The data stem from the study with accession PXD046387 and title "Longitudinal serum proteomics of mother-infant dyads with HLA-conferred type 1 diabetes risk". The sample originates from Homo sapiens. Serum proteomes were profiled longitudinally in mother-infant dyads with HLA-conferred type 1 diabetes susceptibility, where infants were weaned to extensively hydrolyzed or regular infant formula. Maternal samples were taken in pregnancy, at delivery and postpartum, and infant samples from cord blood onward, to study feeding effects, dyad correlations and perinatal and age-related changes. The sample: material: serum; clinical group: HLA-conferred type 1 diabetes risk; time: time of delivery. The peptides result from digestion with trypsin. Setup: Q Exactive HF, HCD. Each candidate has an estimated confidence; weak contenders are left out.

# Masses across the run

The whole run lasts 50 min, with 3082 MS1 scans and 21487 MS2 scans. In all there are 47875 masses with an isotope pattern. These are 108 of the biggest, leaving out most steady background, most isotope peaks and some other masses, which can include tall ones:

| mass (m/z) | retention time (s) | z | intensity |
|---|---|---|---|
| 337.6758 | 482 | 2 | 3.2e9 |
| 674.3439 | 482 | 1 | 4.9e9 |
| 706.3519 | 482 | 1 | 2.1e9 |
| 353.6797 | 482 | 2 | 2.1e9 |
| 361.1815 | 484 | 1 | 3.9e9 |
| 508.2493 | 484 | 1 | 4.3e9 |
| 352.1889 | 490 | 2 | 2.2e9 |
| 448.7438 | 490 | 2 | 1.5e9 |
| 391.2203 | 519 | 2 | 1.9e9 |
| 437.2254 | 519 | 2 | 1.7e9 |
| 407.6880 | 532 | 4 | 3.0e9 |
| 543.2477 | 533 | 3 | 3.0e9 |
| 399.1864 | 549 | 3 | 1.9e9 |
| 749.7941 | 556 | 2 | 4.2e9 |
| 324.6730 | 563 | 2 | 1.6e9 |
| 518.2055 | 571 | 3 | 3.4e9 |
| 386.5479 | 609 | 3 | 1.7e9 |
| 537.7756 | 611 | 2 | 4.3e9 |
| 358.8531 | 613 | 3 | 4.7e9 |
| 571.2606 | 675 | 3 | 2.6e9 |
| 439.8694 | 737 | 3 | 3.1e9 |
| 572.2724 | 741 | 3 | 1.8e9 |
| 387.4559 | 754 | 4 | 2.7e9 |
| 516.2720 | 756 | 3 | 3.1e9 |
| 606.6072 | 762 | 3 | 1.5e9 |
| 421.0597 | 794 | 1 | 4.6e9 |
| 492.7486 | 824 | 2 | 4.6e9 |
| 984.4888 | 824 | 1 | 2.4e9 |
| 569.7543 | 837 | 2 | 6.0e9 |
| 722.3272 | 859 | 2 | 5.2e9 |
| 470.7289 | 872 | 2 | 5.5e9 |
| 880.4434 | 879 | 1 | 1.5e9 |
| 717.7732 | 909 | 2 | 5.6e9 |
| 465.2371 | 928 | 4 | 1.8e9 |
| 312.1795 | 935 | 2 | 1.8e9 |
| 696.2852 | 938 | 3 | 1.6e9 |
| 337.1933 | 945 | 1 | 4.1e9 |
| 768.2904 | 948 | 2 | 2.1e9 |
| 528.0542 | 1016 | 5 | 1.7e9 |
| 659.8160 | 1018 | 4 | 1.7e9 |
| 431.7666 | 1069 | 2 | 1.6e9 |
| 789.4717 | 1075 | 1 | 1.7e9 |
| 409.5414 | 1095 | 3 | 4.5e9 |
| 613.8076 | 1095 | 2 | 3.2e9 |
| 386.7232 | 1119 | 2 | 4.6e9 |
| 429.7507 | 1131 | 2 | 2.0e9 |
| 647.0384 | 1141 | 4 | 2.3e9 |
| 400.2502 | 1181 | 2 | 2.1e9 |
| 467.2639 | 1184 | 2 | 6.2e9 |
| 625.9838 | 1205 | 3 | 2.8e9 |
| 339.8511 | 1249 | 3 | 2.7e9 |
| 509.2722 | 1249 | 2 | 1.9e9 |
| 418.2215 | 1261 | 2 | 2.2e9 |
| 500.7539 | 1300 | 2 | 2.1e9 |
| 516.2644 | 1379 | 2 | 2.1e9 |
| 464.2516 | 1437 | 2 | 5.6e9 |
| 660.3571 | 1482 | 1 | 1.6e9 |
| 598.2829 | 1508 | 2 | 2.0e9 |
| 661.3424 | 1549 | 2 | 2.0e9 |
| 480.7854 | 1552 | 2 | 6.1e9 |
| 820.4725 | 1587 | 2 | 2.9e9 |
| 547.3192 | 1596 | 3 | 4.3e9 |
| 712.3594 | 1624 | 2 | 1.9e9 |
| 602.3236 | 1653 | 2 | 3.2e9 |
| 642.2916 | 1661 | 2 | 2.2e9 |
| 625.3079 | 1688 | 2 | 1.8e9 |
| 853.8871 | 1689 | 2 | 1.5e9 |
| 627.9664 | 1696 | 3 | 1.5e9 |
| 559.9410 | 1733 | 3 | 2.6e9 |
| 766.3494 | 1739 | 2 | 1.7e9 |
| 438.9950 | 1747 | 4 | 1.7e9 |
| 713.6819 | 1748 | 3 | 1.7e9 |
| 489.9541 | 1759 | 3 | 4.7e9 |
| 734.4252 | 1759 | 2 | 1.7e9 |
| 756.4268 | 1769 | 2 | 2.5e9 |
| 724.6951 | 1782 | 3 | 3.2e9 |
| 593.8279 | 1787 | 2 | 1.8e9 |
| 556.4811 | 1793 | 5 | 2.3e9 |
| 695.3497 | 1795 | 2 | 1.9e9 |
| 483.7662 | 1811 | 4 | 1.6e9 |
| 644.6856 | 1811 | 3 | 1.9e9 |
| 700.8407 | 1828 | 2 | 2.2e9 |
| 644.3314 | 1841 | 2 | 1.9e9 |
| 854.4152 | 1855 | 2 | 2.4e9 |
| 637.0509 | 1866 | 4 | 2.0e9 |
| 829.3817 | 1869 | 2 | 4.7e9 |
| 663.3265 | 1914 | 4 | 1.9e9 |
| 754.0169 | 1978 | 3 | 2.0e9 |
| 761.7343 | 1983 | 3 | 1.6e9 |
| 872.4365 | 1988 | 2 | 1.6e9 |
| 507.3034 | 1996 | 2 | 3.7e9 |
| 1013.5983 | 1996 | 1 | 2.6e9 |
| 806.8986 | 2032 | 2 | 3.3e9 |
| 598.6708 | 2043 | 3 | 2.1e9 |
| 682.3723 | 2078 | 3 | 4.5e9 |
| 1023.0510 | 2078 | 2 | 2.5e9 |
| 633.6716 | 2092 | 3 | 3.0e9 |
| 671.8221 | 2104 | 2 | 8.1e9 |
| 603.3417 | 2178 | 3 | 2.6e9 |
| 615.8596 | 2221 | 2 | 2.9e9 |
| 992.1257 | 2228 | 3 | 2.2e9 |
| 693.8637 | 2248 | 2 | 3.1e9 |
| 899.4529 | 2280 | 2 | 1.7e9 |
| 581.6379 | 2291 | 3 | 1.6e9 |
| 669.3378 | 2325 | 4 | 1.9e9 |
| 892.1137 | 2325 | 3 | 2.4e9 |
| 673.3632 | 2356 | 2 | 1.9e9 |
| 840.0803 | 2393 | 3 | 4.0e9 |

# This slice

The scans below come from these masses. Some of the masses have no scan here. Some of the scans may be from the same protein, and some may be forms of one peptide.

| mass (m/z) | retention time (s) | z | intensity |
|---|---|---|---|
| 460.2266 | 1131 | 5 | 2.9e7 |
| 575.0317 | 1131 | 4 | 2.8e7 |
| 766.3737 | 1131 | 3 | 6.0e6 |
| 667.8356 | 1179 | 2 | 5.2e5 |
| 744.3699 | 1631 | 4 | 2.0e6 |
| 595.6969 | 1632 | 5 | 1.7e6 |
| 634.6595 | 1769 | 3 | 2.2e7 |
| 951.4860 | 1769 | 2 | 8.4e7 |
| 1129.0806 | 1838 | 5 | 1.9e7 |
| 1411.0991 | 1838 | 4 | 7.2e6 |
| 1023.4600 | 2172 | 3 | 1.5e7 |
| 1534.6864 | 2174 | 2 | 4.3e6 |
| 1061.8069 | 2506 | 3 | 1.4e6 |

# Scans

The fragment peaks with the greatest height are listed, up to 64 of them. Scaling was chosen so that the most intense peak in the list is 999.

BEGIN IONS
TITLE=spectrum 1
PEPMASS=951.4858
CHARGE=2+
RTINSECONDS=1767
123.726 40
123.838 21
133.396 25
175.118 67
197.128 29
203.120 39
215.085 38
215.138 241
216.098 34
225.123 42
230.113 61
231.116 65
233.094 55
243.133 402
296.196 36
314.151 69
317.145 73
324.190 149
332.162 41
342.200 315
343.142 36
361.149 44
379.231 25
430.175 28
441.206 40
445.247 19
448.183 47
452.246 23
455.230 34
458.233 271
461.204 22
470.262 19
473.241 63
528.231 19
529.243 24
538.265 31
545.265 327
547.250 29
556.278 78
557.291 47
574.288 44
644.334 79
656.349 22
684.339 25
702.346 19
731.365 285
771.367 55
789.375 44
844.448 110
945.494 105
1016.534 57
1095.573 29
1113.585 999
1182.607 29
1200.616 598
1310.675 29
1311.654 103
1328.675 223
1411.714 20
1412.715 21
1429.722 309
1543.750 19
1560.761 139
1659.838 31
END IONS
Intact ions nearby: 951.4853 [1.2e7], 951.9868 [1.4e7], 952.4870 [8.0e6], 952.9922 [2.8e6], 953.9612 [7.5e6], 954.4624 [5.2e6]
Assignments:
* 175.12 = y1 +R
* 458.23 = y4 +PGE
* 545.27 = y5 +S
* 644.33 = y6 +V
* 731.37 = y7 +S
* 844.45 = y8 +L
* 945.49 = y9 +T
* 1016.53 = y10 +A
* 1113.59 = y11 +P
* 557.29 = y11++
* 1200.62 = y12 +S
* 1328.68 = y13 +Q
* 1429.72 = y14 +T
* 1560.76 = y15 +M
* 1659.84 = y16 +V
* 243.13 = b2 +EI
* 342.20 = b3 +V
* 473.24 = b4 +M
* 574.29 = b5 +T
* 702.35 = b6 +Q
* 789.38 = b7 +S
* 441.21 = y4-NH3
* 1095.57 = y11-H2O
* 1182.61 = y12-H2O
* 1310.68 = y13-H2O
* 1311.65 = y13-NH3
* 1411.71 = y14-H2O
* 225.12 = b2-H2O
* 324.19 = b3-H2O
* 455.23 = b4-H2O
* 556.28 = b5-H2O
* 684.34 = b6-H2O
* 771.37 = b7-H2O
* 215.14 = a2
* 445.25 = a4
* 203.12 = internal VM-CO
* 215.09 = internal MT-H2O
* 216.10 = internal QS
* 230.11 = internal TQ
* 231.12 = internal VM
* 233.09 = internal MT
* 314.15 = internal VMT-H2O
* 317.15 = internal TQS
* 332.16 = internal VMT
* 448.18 = internal MTQS
* 470.26 = internal PATLS
* 1412.72 = y14-H2O isotope
Possible sequences: {"EIVMTQSPATLSVSPGER": "99%"}

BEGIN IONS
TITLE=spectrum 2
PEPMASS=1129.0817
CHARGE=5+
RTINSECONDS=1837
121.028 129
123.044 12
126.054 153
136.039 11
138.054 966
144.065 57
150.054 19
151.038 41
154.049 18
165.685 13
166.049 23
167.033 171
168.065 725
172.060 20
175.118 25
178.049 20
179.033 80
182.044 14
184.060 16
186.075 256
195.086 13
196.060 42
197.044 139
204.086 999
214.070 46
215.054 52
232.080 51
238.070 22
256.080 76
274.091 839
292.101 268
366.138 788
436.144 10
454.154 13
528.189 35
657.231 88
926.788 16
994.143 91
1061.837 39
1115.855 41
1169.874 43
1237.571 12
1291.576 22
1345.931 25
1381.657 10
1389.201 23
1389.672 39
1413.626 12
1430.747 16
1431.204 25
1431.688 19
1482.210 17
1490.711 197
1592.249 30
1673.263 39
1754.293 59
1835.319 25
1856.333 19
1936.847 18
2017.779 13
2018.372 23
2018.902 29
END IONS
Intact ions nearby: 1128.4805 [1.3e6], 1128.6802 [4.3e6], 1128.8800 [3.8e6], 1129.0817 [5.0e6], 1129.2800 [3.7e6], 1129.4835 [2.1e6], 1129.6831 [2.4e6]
Assignments: -
Possible sequences: no peptide assigned

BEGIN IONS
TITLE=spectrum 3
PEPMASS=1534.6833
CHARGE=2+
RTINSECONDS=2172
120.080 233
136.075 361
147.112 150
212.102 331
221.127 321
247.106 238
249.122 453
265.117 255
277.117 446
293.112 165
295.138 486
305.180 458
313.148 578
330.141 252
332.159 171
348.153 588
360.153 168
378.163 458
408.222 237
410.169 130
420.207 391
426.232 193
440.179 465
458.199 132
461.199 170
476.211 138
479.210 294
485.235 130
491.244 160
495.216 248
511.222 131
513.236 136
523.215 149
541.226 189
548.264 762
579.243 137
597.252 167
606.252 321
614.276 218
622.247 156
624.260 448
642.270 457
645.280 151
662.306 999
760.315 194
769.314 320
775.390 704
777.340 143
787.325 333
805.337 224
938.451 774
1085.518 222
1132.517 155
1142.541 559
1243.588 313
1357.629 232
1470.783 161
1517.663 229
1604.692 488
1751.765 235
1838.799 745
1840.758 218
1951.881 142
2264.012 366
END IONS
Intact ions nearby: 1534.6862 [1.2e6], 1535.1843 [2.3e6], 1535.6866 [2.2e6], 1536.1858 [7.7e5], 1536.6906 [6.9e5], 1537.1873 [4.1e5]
Assignments:
* 147.11 = y1 +K
* 305.18 = y3 +SA
* 420.21 = y4 +D
* 491.24 = y5 +A
* 548.26 = y6 +G
* 662.31 = y7 +N
* 775.39 = y8 +L
* 938.45 = y9 +Y
* 1085.52 = y10 +F
* 1142.54 = y11 +G
* 1243.59 = y12 +T
* 1357.63 = y13 +N
* 1517.66 = y14 +C[+57.0215]
* 1604.69 = y15 +S
* 1751.77 = y16 +F
* 1838.80 = y17 +S
* 1951.88 = y18 +I
* 2264.01 = y21 +PNT
* 1132.52 = y21++
* 265.12 = b2 +YT
* 513.24 = b4 +TF
* 642.27 = b5 +E
* 805.34 = b6 +Y
* 645.28 = y7-NH3
* 247.11 = b2-H2O
* 348.15 = b3-H2O
* 495.22 = b4-H2O
* 624.26 = b5-H2O
* 787.33 = b6-H2O
* 485.24 = a4
* 614.28 = a5
* 777.34 = a6
* 212.10 = internal PN
* 221.13 = internal TF-CO
* 249.12 = internal TF
* 277.12 = internal FE
* 293.11 = internal EY
* 295.14 = internal PNT-H2O
* 313.15 = internal PNT
* 360.15 = internal TFE-H2O
* 378.16 = internal TFE
* 426.23 = internal PNTI
* 440.18 = internal FEY
* 476.21 = internal YPNT
* 479.21 = internal TTFE
* 541.23 = internal TFEY
* 120.08 = immonium F
* 136.08 = immonium Y
Possible sequences: {"YTTFEYPNTISFSC[+57.0215]NTGFYLNGADSAK": "99%"}

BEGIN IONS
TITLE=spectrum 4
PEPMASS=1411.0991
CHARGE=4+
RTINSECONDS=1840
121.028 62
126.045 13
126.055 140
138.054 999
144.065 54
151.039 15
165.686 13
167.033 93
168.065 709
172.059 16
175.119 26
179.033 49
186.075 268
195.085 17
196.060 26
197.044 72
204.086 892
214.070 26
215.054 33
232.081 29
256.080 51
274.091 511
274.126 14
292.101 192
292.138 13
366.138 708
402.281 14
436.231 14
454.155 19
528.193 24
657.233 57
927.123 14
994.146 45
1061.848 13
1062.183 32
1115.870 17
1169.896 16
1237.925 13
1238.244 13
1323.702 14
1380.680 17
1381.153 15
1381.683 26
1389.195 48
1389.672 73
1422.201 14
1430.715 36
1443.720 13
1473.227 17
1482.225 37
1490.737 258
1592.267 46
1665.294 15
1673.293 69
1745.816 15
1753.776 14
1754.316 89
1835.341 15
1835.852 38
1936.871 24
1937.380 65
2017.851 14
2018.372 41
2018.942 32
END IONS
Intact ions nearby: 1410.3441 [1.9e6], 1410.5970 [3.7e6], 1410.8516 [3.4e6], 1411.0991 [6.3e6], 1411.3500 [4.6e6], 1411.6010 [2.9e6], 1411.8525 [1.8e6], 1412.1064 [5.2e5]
Assignments:
* 175.12 = y1 +R
* 402.28 = y3 +VK
* 1323.70 = y11
* 195.09 = b2 +HG
* 436.23 = b4 +IQ
* 1443.72 = y12-NH3
* 138.05 = HexNAc fragment oxonium
* 144.07 = HexNAc fragment oxonium
* 168.07 = HexNAc-2H2O oxonium
* 186.08 = HexNAc-H2O oxonium
* 204.09 = HexNAc oxonium
* 366.14 = HexHexNAc oxonium
* 528.19 = Hex2HexNAc oxonium
* 994.15 = Y1+++
* 1061.85 = Y2+++
* 1115.87 = Y3+++
* 1389.20 = Y0++
* 1592.27 = Y2++
* 1665.29 = Y2+Fuc++
* 1673.29 = Y3++
* 1754.32 = Y4++
* 1835.34 = Y5++
* 1062.18 = Y2+++ isotope
* 1835.85 = Y5++ isotope
Possible sequences: {"HGIQYFNNNTQHSSLFMLNEVKR, glycosylated (about 2864 Da of glycan, composition uncertain)": "90%"}

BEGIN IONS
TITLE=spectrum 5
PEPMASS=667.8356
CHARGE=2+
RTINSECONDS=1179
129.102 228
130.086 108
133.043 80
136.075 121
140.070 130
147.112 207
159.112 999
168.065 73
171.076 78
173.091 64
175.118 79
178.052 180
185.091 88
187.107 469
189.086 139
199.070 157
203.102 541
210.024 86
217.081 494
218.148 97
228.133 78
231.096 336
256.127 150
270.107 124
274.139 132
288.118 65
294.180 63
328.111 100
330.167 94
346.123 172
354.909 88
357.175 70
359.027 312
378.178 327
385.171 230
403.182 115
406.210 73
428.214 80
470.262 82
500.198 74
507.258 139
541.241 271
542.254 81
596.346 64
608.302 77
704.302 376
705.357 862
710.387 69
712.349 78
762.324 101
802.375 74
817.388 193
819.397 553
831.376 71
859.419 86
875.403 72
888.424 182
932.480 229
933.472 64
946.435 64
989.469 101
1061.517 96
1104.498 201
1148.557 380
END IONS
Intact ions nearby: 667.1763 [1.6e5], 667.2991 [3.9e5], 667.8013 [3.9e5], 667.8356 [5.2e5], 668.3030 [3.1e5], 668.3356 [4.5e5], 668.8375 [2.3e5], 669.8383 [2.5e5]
Assignments:
* 147.11 = y1 +K
* 406.21 = y3 +QM
* 507.26 = y4 +T
* 608.30 = y5 +T
* 705.36 = y6 +P
* 819.40 = y7 +N
* 932.48 = y8 +I
* 1061.52 = y9 +E
* 1148.56 = y10 +S
* 187.11 = b2 +SV
* 274.14 = b3 +S
* 403.18 = b4 +E
* 129.10 = y1-H2O
* 130.09 = y1-NH3
* 802.38 = y7-NH3
* 256.13 = b3-H2O
* 385.17 = b4-H2O
* 159.11 = a2
* 185.09 = internal TT-H2O
* 189.09 = internal SE-CO
* 199.07 = internal SE-H2O
* 203.10 = internal TT
* 217.08 = internal SE
* 228.13 = internal IN
* 330.17 = internal SEI
* 357.18 = internal EIN
* 428.21 = internal PTTQ
Possible sequences: {"SVSEINPTTQMK": "99%"}

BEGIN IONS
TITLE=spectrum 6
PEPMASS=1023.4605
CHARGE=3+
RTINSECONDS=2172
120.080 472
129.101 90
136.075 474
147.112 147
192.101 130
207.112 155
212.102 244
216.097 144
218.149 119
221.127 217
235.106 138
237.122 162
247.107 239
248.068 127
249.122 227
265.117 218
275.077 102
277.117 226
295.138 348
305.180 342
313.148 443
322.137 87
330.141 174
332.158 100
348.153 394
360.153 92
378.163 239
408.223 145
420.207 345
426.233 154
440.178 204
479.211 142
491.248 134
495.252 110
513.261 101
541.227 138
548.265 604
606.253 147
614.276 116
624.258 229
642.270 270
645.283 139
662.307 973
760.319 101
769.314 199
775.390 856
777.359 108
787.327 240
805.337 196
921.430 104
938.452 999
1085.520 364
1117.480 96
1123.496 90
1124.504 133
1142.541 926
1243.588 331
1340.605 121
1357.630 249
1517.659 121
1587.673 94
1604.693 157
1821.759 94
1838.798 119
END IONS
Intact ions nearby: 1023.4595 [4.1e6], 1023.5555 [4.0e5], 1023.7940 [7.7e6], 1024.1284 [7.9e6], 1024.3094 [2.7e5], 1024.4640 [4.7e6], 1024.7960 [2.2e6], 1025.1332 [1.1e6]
Same neutral mass as scan 3, in a different charge state and at about the same time. Recurring here: that scan's y9, y10, y11, y12, y13, y14, y15 and y17.
Assignments:
* 147.11 = y1 +K
* 218.15 = y2 +A
* 305.18 = y3 +S
* 420.21 = y4 +D
* 491.25 = y5 +A
* 548.27 = y6 +G
* 662.31 = y7 +N
* 775.39 = y8 +L
* 938.45 = y9 +Y
* 1085.52 = y10 +F
* 1142.54 = y11 +G
* 1243.59 = y12 +T
* 1357.63 = y13 +N
* 1517.66 = y14 +C[+57.0215]
* 1604.69 = y15 +S
* 1838.80 = y17 +SF
* 265.12 = b2 +YT
* 642.27 = b5 +TFE
* 805.34 = b6 +Y
* 1117.48 = b9 +PNT
* 129.10 = y1-H2O
* 645.28 = y7-NH3
* 921.43 = y9-NH3
* 1340.61 = y13-NH3
* 1587.67 = y15-NH3
* 1821.76 = y17-NH3
* 1123.50 = y21-H2O++
* 247.11 = b2-H2O
* 348.15 = b3-H2O
* 624.26 = b5-H2O
* 787.33 = b6-H2O
* 237.12 = a2
* 614.28 = a5
* 207.11 = internal SF-CO
* 212.10 = internal PN
* 216.10 = internal NT
* 221.13 = internal TF-CO
* 235.11 = internal SF
* 248.07 = internal SC[+57.0215]
* 249.12 = internal TF
* 275.08 = internal C[+57.0215]N
* 277.12 = internal FE
* 295.14 = internal PNT-H2O
* 313.15 = internal PNT
* 322.14 = internal SFS
* 360.15 = internal TFE-H2O
* 378.16 = internal TFE
* 426.23 = internal PNTI
* 440.18 = internal FEY
* 479.21 = internal TTFE
* 513.26 = internal PNTIS
* 541.23 = internal TFEY
* 120.08 = immonium F
* 136.08 = immonium Y
Possible sequences: {"YTTFEYPNTISFSC[+57.0215]NTGFYLNGADSAK": "99%"}

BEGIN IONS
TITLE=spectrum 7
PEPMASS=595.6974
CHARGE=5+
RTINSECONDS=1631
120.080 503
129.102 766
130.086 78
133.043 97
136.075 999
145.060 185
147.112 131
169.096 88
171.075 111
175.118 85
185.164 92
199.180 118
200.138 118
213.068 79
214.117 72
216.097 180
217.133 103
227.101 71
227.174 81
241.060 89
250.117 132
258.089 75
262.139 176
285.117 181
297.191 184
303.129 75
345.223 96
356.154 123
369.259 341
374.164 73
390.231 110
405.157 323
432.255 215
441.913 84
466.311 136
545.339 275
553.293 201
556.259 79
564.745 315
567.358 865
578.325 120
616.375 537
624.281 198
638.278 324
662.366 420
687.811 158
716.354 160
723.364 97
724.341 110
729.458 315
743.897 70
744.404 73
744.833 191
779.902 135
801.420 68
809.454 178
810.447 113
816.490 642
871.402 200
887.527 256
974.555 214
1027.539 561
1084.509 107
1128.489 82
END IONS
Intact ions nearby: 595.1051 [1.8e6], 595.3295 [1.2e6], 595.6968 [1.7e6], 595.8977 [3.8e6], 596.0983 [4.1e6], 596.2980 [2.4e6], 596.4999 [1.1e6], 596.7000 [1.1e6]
Assignments:
* 147.11 = y1 +K
* 262.14 = y2 +D
* 390.23 = y3 +K
* 553.29 = y4 +Y
* 716.35 = y5 +Y
* 1027.54 = y8 +PTL
* 578.33 = y9++ +K
* 662.37 = y11++ +PA
* 441.91 = y11+++
* 743.90 = y12++ +Y
* 258.09 = b2 +C[+57.0215]P
* 405.16 = b3 +F
* 1128.49 = b10
* 564.75 = b10++
* 638.28 = b11++ +F
* 687.81 = b12++ +V
* 744.83 = b13++ +N
* 129.10 = y1-H2O
* 130.09 = y1-NH3
* 133.04 = a1
* 297.19 = internal PAK
* 120.08 = immonium F
* 136.08 = immonium Y
* 744.40 = y12++ isotope
Possible sequences: {"C[+57.0215]PFPSRPDNGFVNYPAKPTLYYKDK": "99%"}

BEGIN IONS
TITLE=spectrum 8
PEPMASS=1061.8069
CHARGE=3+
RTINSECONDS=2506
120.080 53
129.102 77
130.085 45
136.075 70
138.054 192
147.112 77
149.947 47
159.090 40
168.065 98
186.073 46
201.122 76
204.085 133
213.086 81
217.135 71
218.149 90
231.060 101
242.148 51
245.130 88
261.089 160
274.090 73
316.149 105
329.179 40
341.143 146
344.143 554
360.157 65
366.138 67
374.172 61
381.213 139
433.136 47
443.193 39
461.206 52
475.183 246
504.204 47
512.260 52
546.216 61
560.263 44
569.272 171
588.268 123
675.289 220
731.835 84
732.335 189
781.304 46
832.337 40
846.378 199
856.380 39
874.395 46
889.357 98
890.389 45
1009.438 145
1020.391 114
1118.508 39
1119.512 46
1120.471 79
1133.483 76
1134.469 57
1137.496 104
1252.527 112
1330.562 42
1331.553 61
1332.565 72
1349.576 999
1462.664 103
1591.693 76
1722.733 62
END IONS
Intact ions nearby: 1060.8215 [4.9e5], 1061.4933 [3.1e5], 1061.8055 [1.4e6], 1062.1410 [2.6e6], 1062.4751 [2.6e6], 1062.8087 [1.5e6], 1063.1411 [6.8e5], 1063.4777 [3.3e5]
Assignments:
* 147.11 = y1 +K
* 218.15 = y2 +A
* 381.21 = y3 +Y
* 569.27 = y5 +GM
* 732.34 = y6 +Y
* 846.38 = y7 +N
* 1009.44 = y8 +Y
* 1137.50 = y9 +Q
* 1252.53 = y10 +D
* 1349.58 = y11 +P
* 675.29 = y11++
* 1462.66 = y12 +L
* 731.84 = y12++
* 1591.69 = y13 +E
* 1722.73 = y14 +M
* 231.06 = b2 +DD
* 344.14 = b3 +I
* 475.18 = b4 +M
* 588.27 = b5 +L
* 832.34 = b7 +DE
* 889.36 = b8 +G
* 1020.39 = b9 +M
* 1133.48 = b10 +L
* 129.10 = y1-H2O
* 130.09 = y1-NH3
* 201.12 = y2-NH3
* 1120.47 = y9-NH3
* 1332.57 = y11-NH3
* 1330.56 = b12-H2O
* 1331.55 = b12-NH3
* 316.15 = a3
* 213.09 = internal PD
* 217.14 = internal IM-CO
* 242.15 = internal LQ
* 245.13 = internal IM
* 261.09 = internal ME
* 329.18 = internal LQS
* 341.14 = internal PDQ
* 360.16 = internal DIM
* 374.17 = internal LME
* 433.14 = internal DEGM
* 461.21 = internal SLME
* 504.20 = internal PDQY
* 136.08 = immonium Y
Possible sequences: {"DDIMLDEGMLQSLMELPDQYNYGMYAK": "99%"}

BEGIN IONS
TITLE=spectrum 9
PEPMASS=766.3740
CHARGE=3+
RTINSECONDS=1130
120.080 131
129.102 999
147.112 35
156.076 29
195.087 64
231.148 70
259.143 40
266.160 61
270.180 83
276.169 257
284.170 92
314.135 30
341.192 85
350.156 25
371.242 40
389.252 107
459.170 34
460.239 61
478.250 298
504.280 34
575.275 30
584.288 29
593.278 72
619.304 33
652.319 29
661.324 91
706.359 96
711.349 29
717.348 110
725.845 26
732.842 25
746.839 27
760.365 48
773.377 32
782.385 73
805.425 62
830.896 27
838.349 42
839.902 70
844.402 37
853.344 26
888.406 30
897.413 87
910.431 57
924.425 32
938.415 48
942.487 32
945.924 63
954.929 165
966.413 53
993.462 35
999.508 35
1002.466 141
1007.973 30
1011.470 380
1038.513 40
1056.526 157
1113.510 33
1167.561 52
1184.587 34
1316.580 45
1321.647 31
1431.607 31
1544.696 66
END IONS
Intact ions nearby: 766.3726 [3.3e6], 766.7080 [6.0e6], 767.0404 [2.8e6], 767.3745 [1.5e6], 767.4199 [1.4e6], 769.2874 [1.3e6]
Assignments:
* 147.11 = y1 +K
* 284.17 = y2 +H
* 341.19 = y3 +G
* 478.25 = y4 +H
* 593.28 = y5 +D
* 706.36 = y6 +L
* 805.43 = y7 +V
* 942.49 = y8 +H
* 999.51 = y9 +G
* 1056.53 = y10 +G
* 1184.59 = y11 +Q
* 1321.65 = y12 +H
* 661.32 = y12++
* 725.85 = y13++ +E
* 782.39 = y14++ +L
* 839.90 = y15++ +D
* 897.41 = y16++ +D
* 954.93 = y17++ +D
* 1011.47 = y18++ +L
* 717.35 = y19+++ +K
* 276.17 = b2 +FK
* 389.25 = b3 +L
* 504.28 = b4 +D
* 619.30 = b5 +D
* 1113.51 = b9
* 746.84 = b13++
* 910.43 = b16++ +VLD
* 129.10 = y1-H2O
* 266.16 = y2-H2O
* 460.24 = y4-H2O
* 1038.51 = y10-H2O
* 1167.56 = y11-NH3
* 584.29 = y11-NH3++
* 652.32 = y12-H2O++
* 773.38 = y14-H2O++
* 830.90 = y15-H2O++
* 888.41 = y16-H2O++
* 945.92 = y17-H2O++
* 1002.47 = y18-H2O++
* 259.14 = b2-NH3
* 371.24 = b3-H2O
* 844.40 = b15-NH3++
* 760.37 = p-H2O+++
* 195.09 = internal GH
* 459.17 = internal LDDD
* 120.08 = immonium F
Possible sequences: {"FKLDDDLEHQGGHVLDHGHK": "99%"}

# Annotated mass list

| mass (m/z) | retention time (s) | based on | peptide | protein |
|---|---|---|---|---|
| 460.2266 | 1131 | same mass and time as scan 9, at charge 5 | FKLDDDLEHQGGHVLDHGHK | KNG1 |
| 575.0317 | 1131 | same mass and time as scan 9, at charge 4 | FKLDDDLEHQGGHVLDHGHK | KNG1 |
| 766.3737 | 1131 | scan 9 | FKLDDDLEHQGGHVLDHGHK | KNG1 |
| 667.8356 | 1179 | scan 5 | SVSEINPTTQMK | KNG1 |
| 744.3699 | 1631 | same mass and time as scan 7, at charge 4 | C[+57.0215]PFPSRPDNGFVNYPAKPTLYYKDK | APOH |
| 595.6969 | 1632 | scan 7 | C[+57.0215]PFPSRPDNGFVNYPAKPTLYYKDK | APOH |
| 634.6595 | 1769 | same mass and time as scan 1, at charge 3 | EIVMTQSPATLSVSPGER | IGKV3D-15 (or a close relative) |
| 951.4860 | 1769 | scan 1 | EIVMTQSPATLSVSPGER | IGKV3D-15 (or a close relative) |
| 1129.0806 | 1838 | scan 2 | unassigned | - |
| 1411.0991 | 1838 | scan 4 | HGIQYFNNNTQHSSLFMLNEVKR plus an N-glycan near 2864 Da; its composition is open | KNG1 |
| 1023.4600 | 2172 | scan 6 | YTTFEYPNTISFSC[+57.0215]NTGFYLNGADSAK | APOH |
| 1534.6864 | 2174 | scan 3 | YTTFEYPNTISFSC[+57.0215]NTGFYLNGADSAK | APOH |
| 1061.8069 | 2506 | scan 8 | DDIMLDEGMLQSLMELPDQYNYGMYAK | C8A |

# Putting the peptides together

- Scans 3, 6 and 7: 2 peptides of Beta-2-glycoprotein 1 (APOH, P02749). These scans cover residues 97-123 and 205-229 of its 345 residues.
- Scans 4, 5 and 9: 3 peptides of Kininogen-1 (KNG1, P01042). These scans cover residues 162-184, 477-496 and 621-632 of its 644 residues.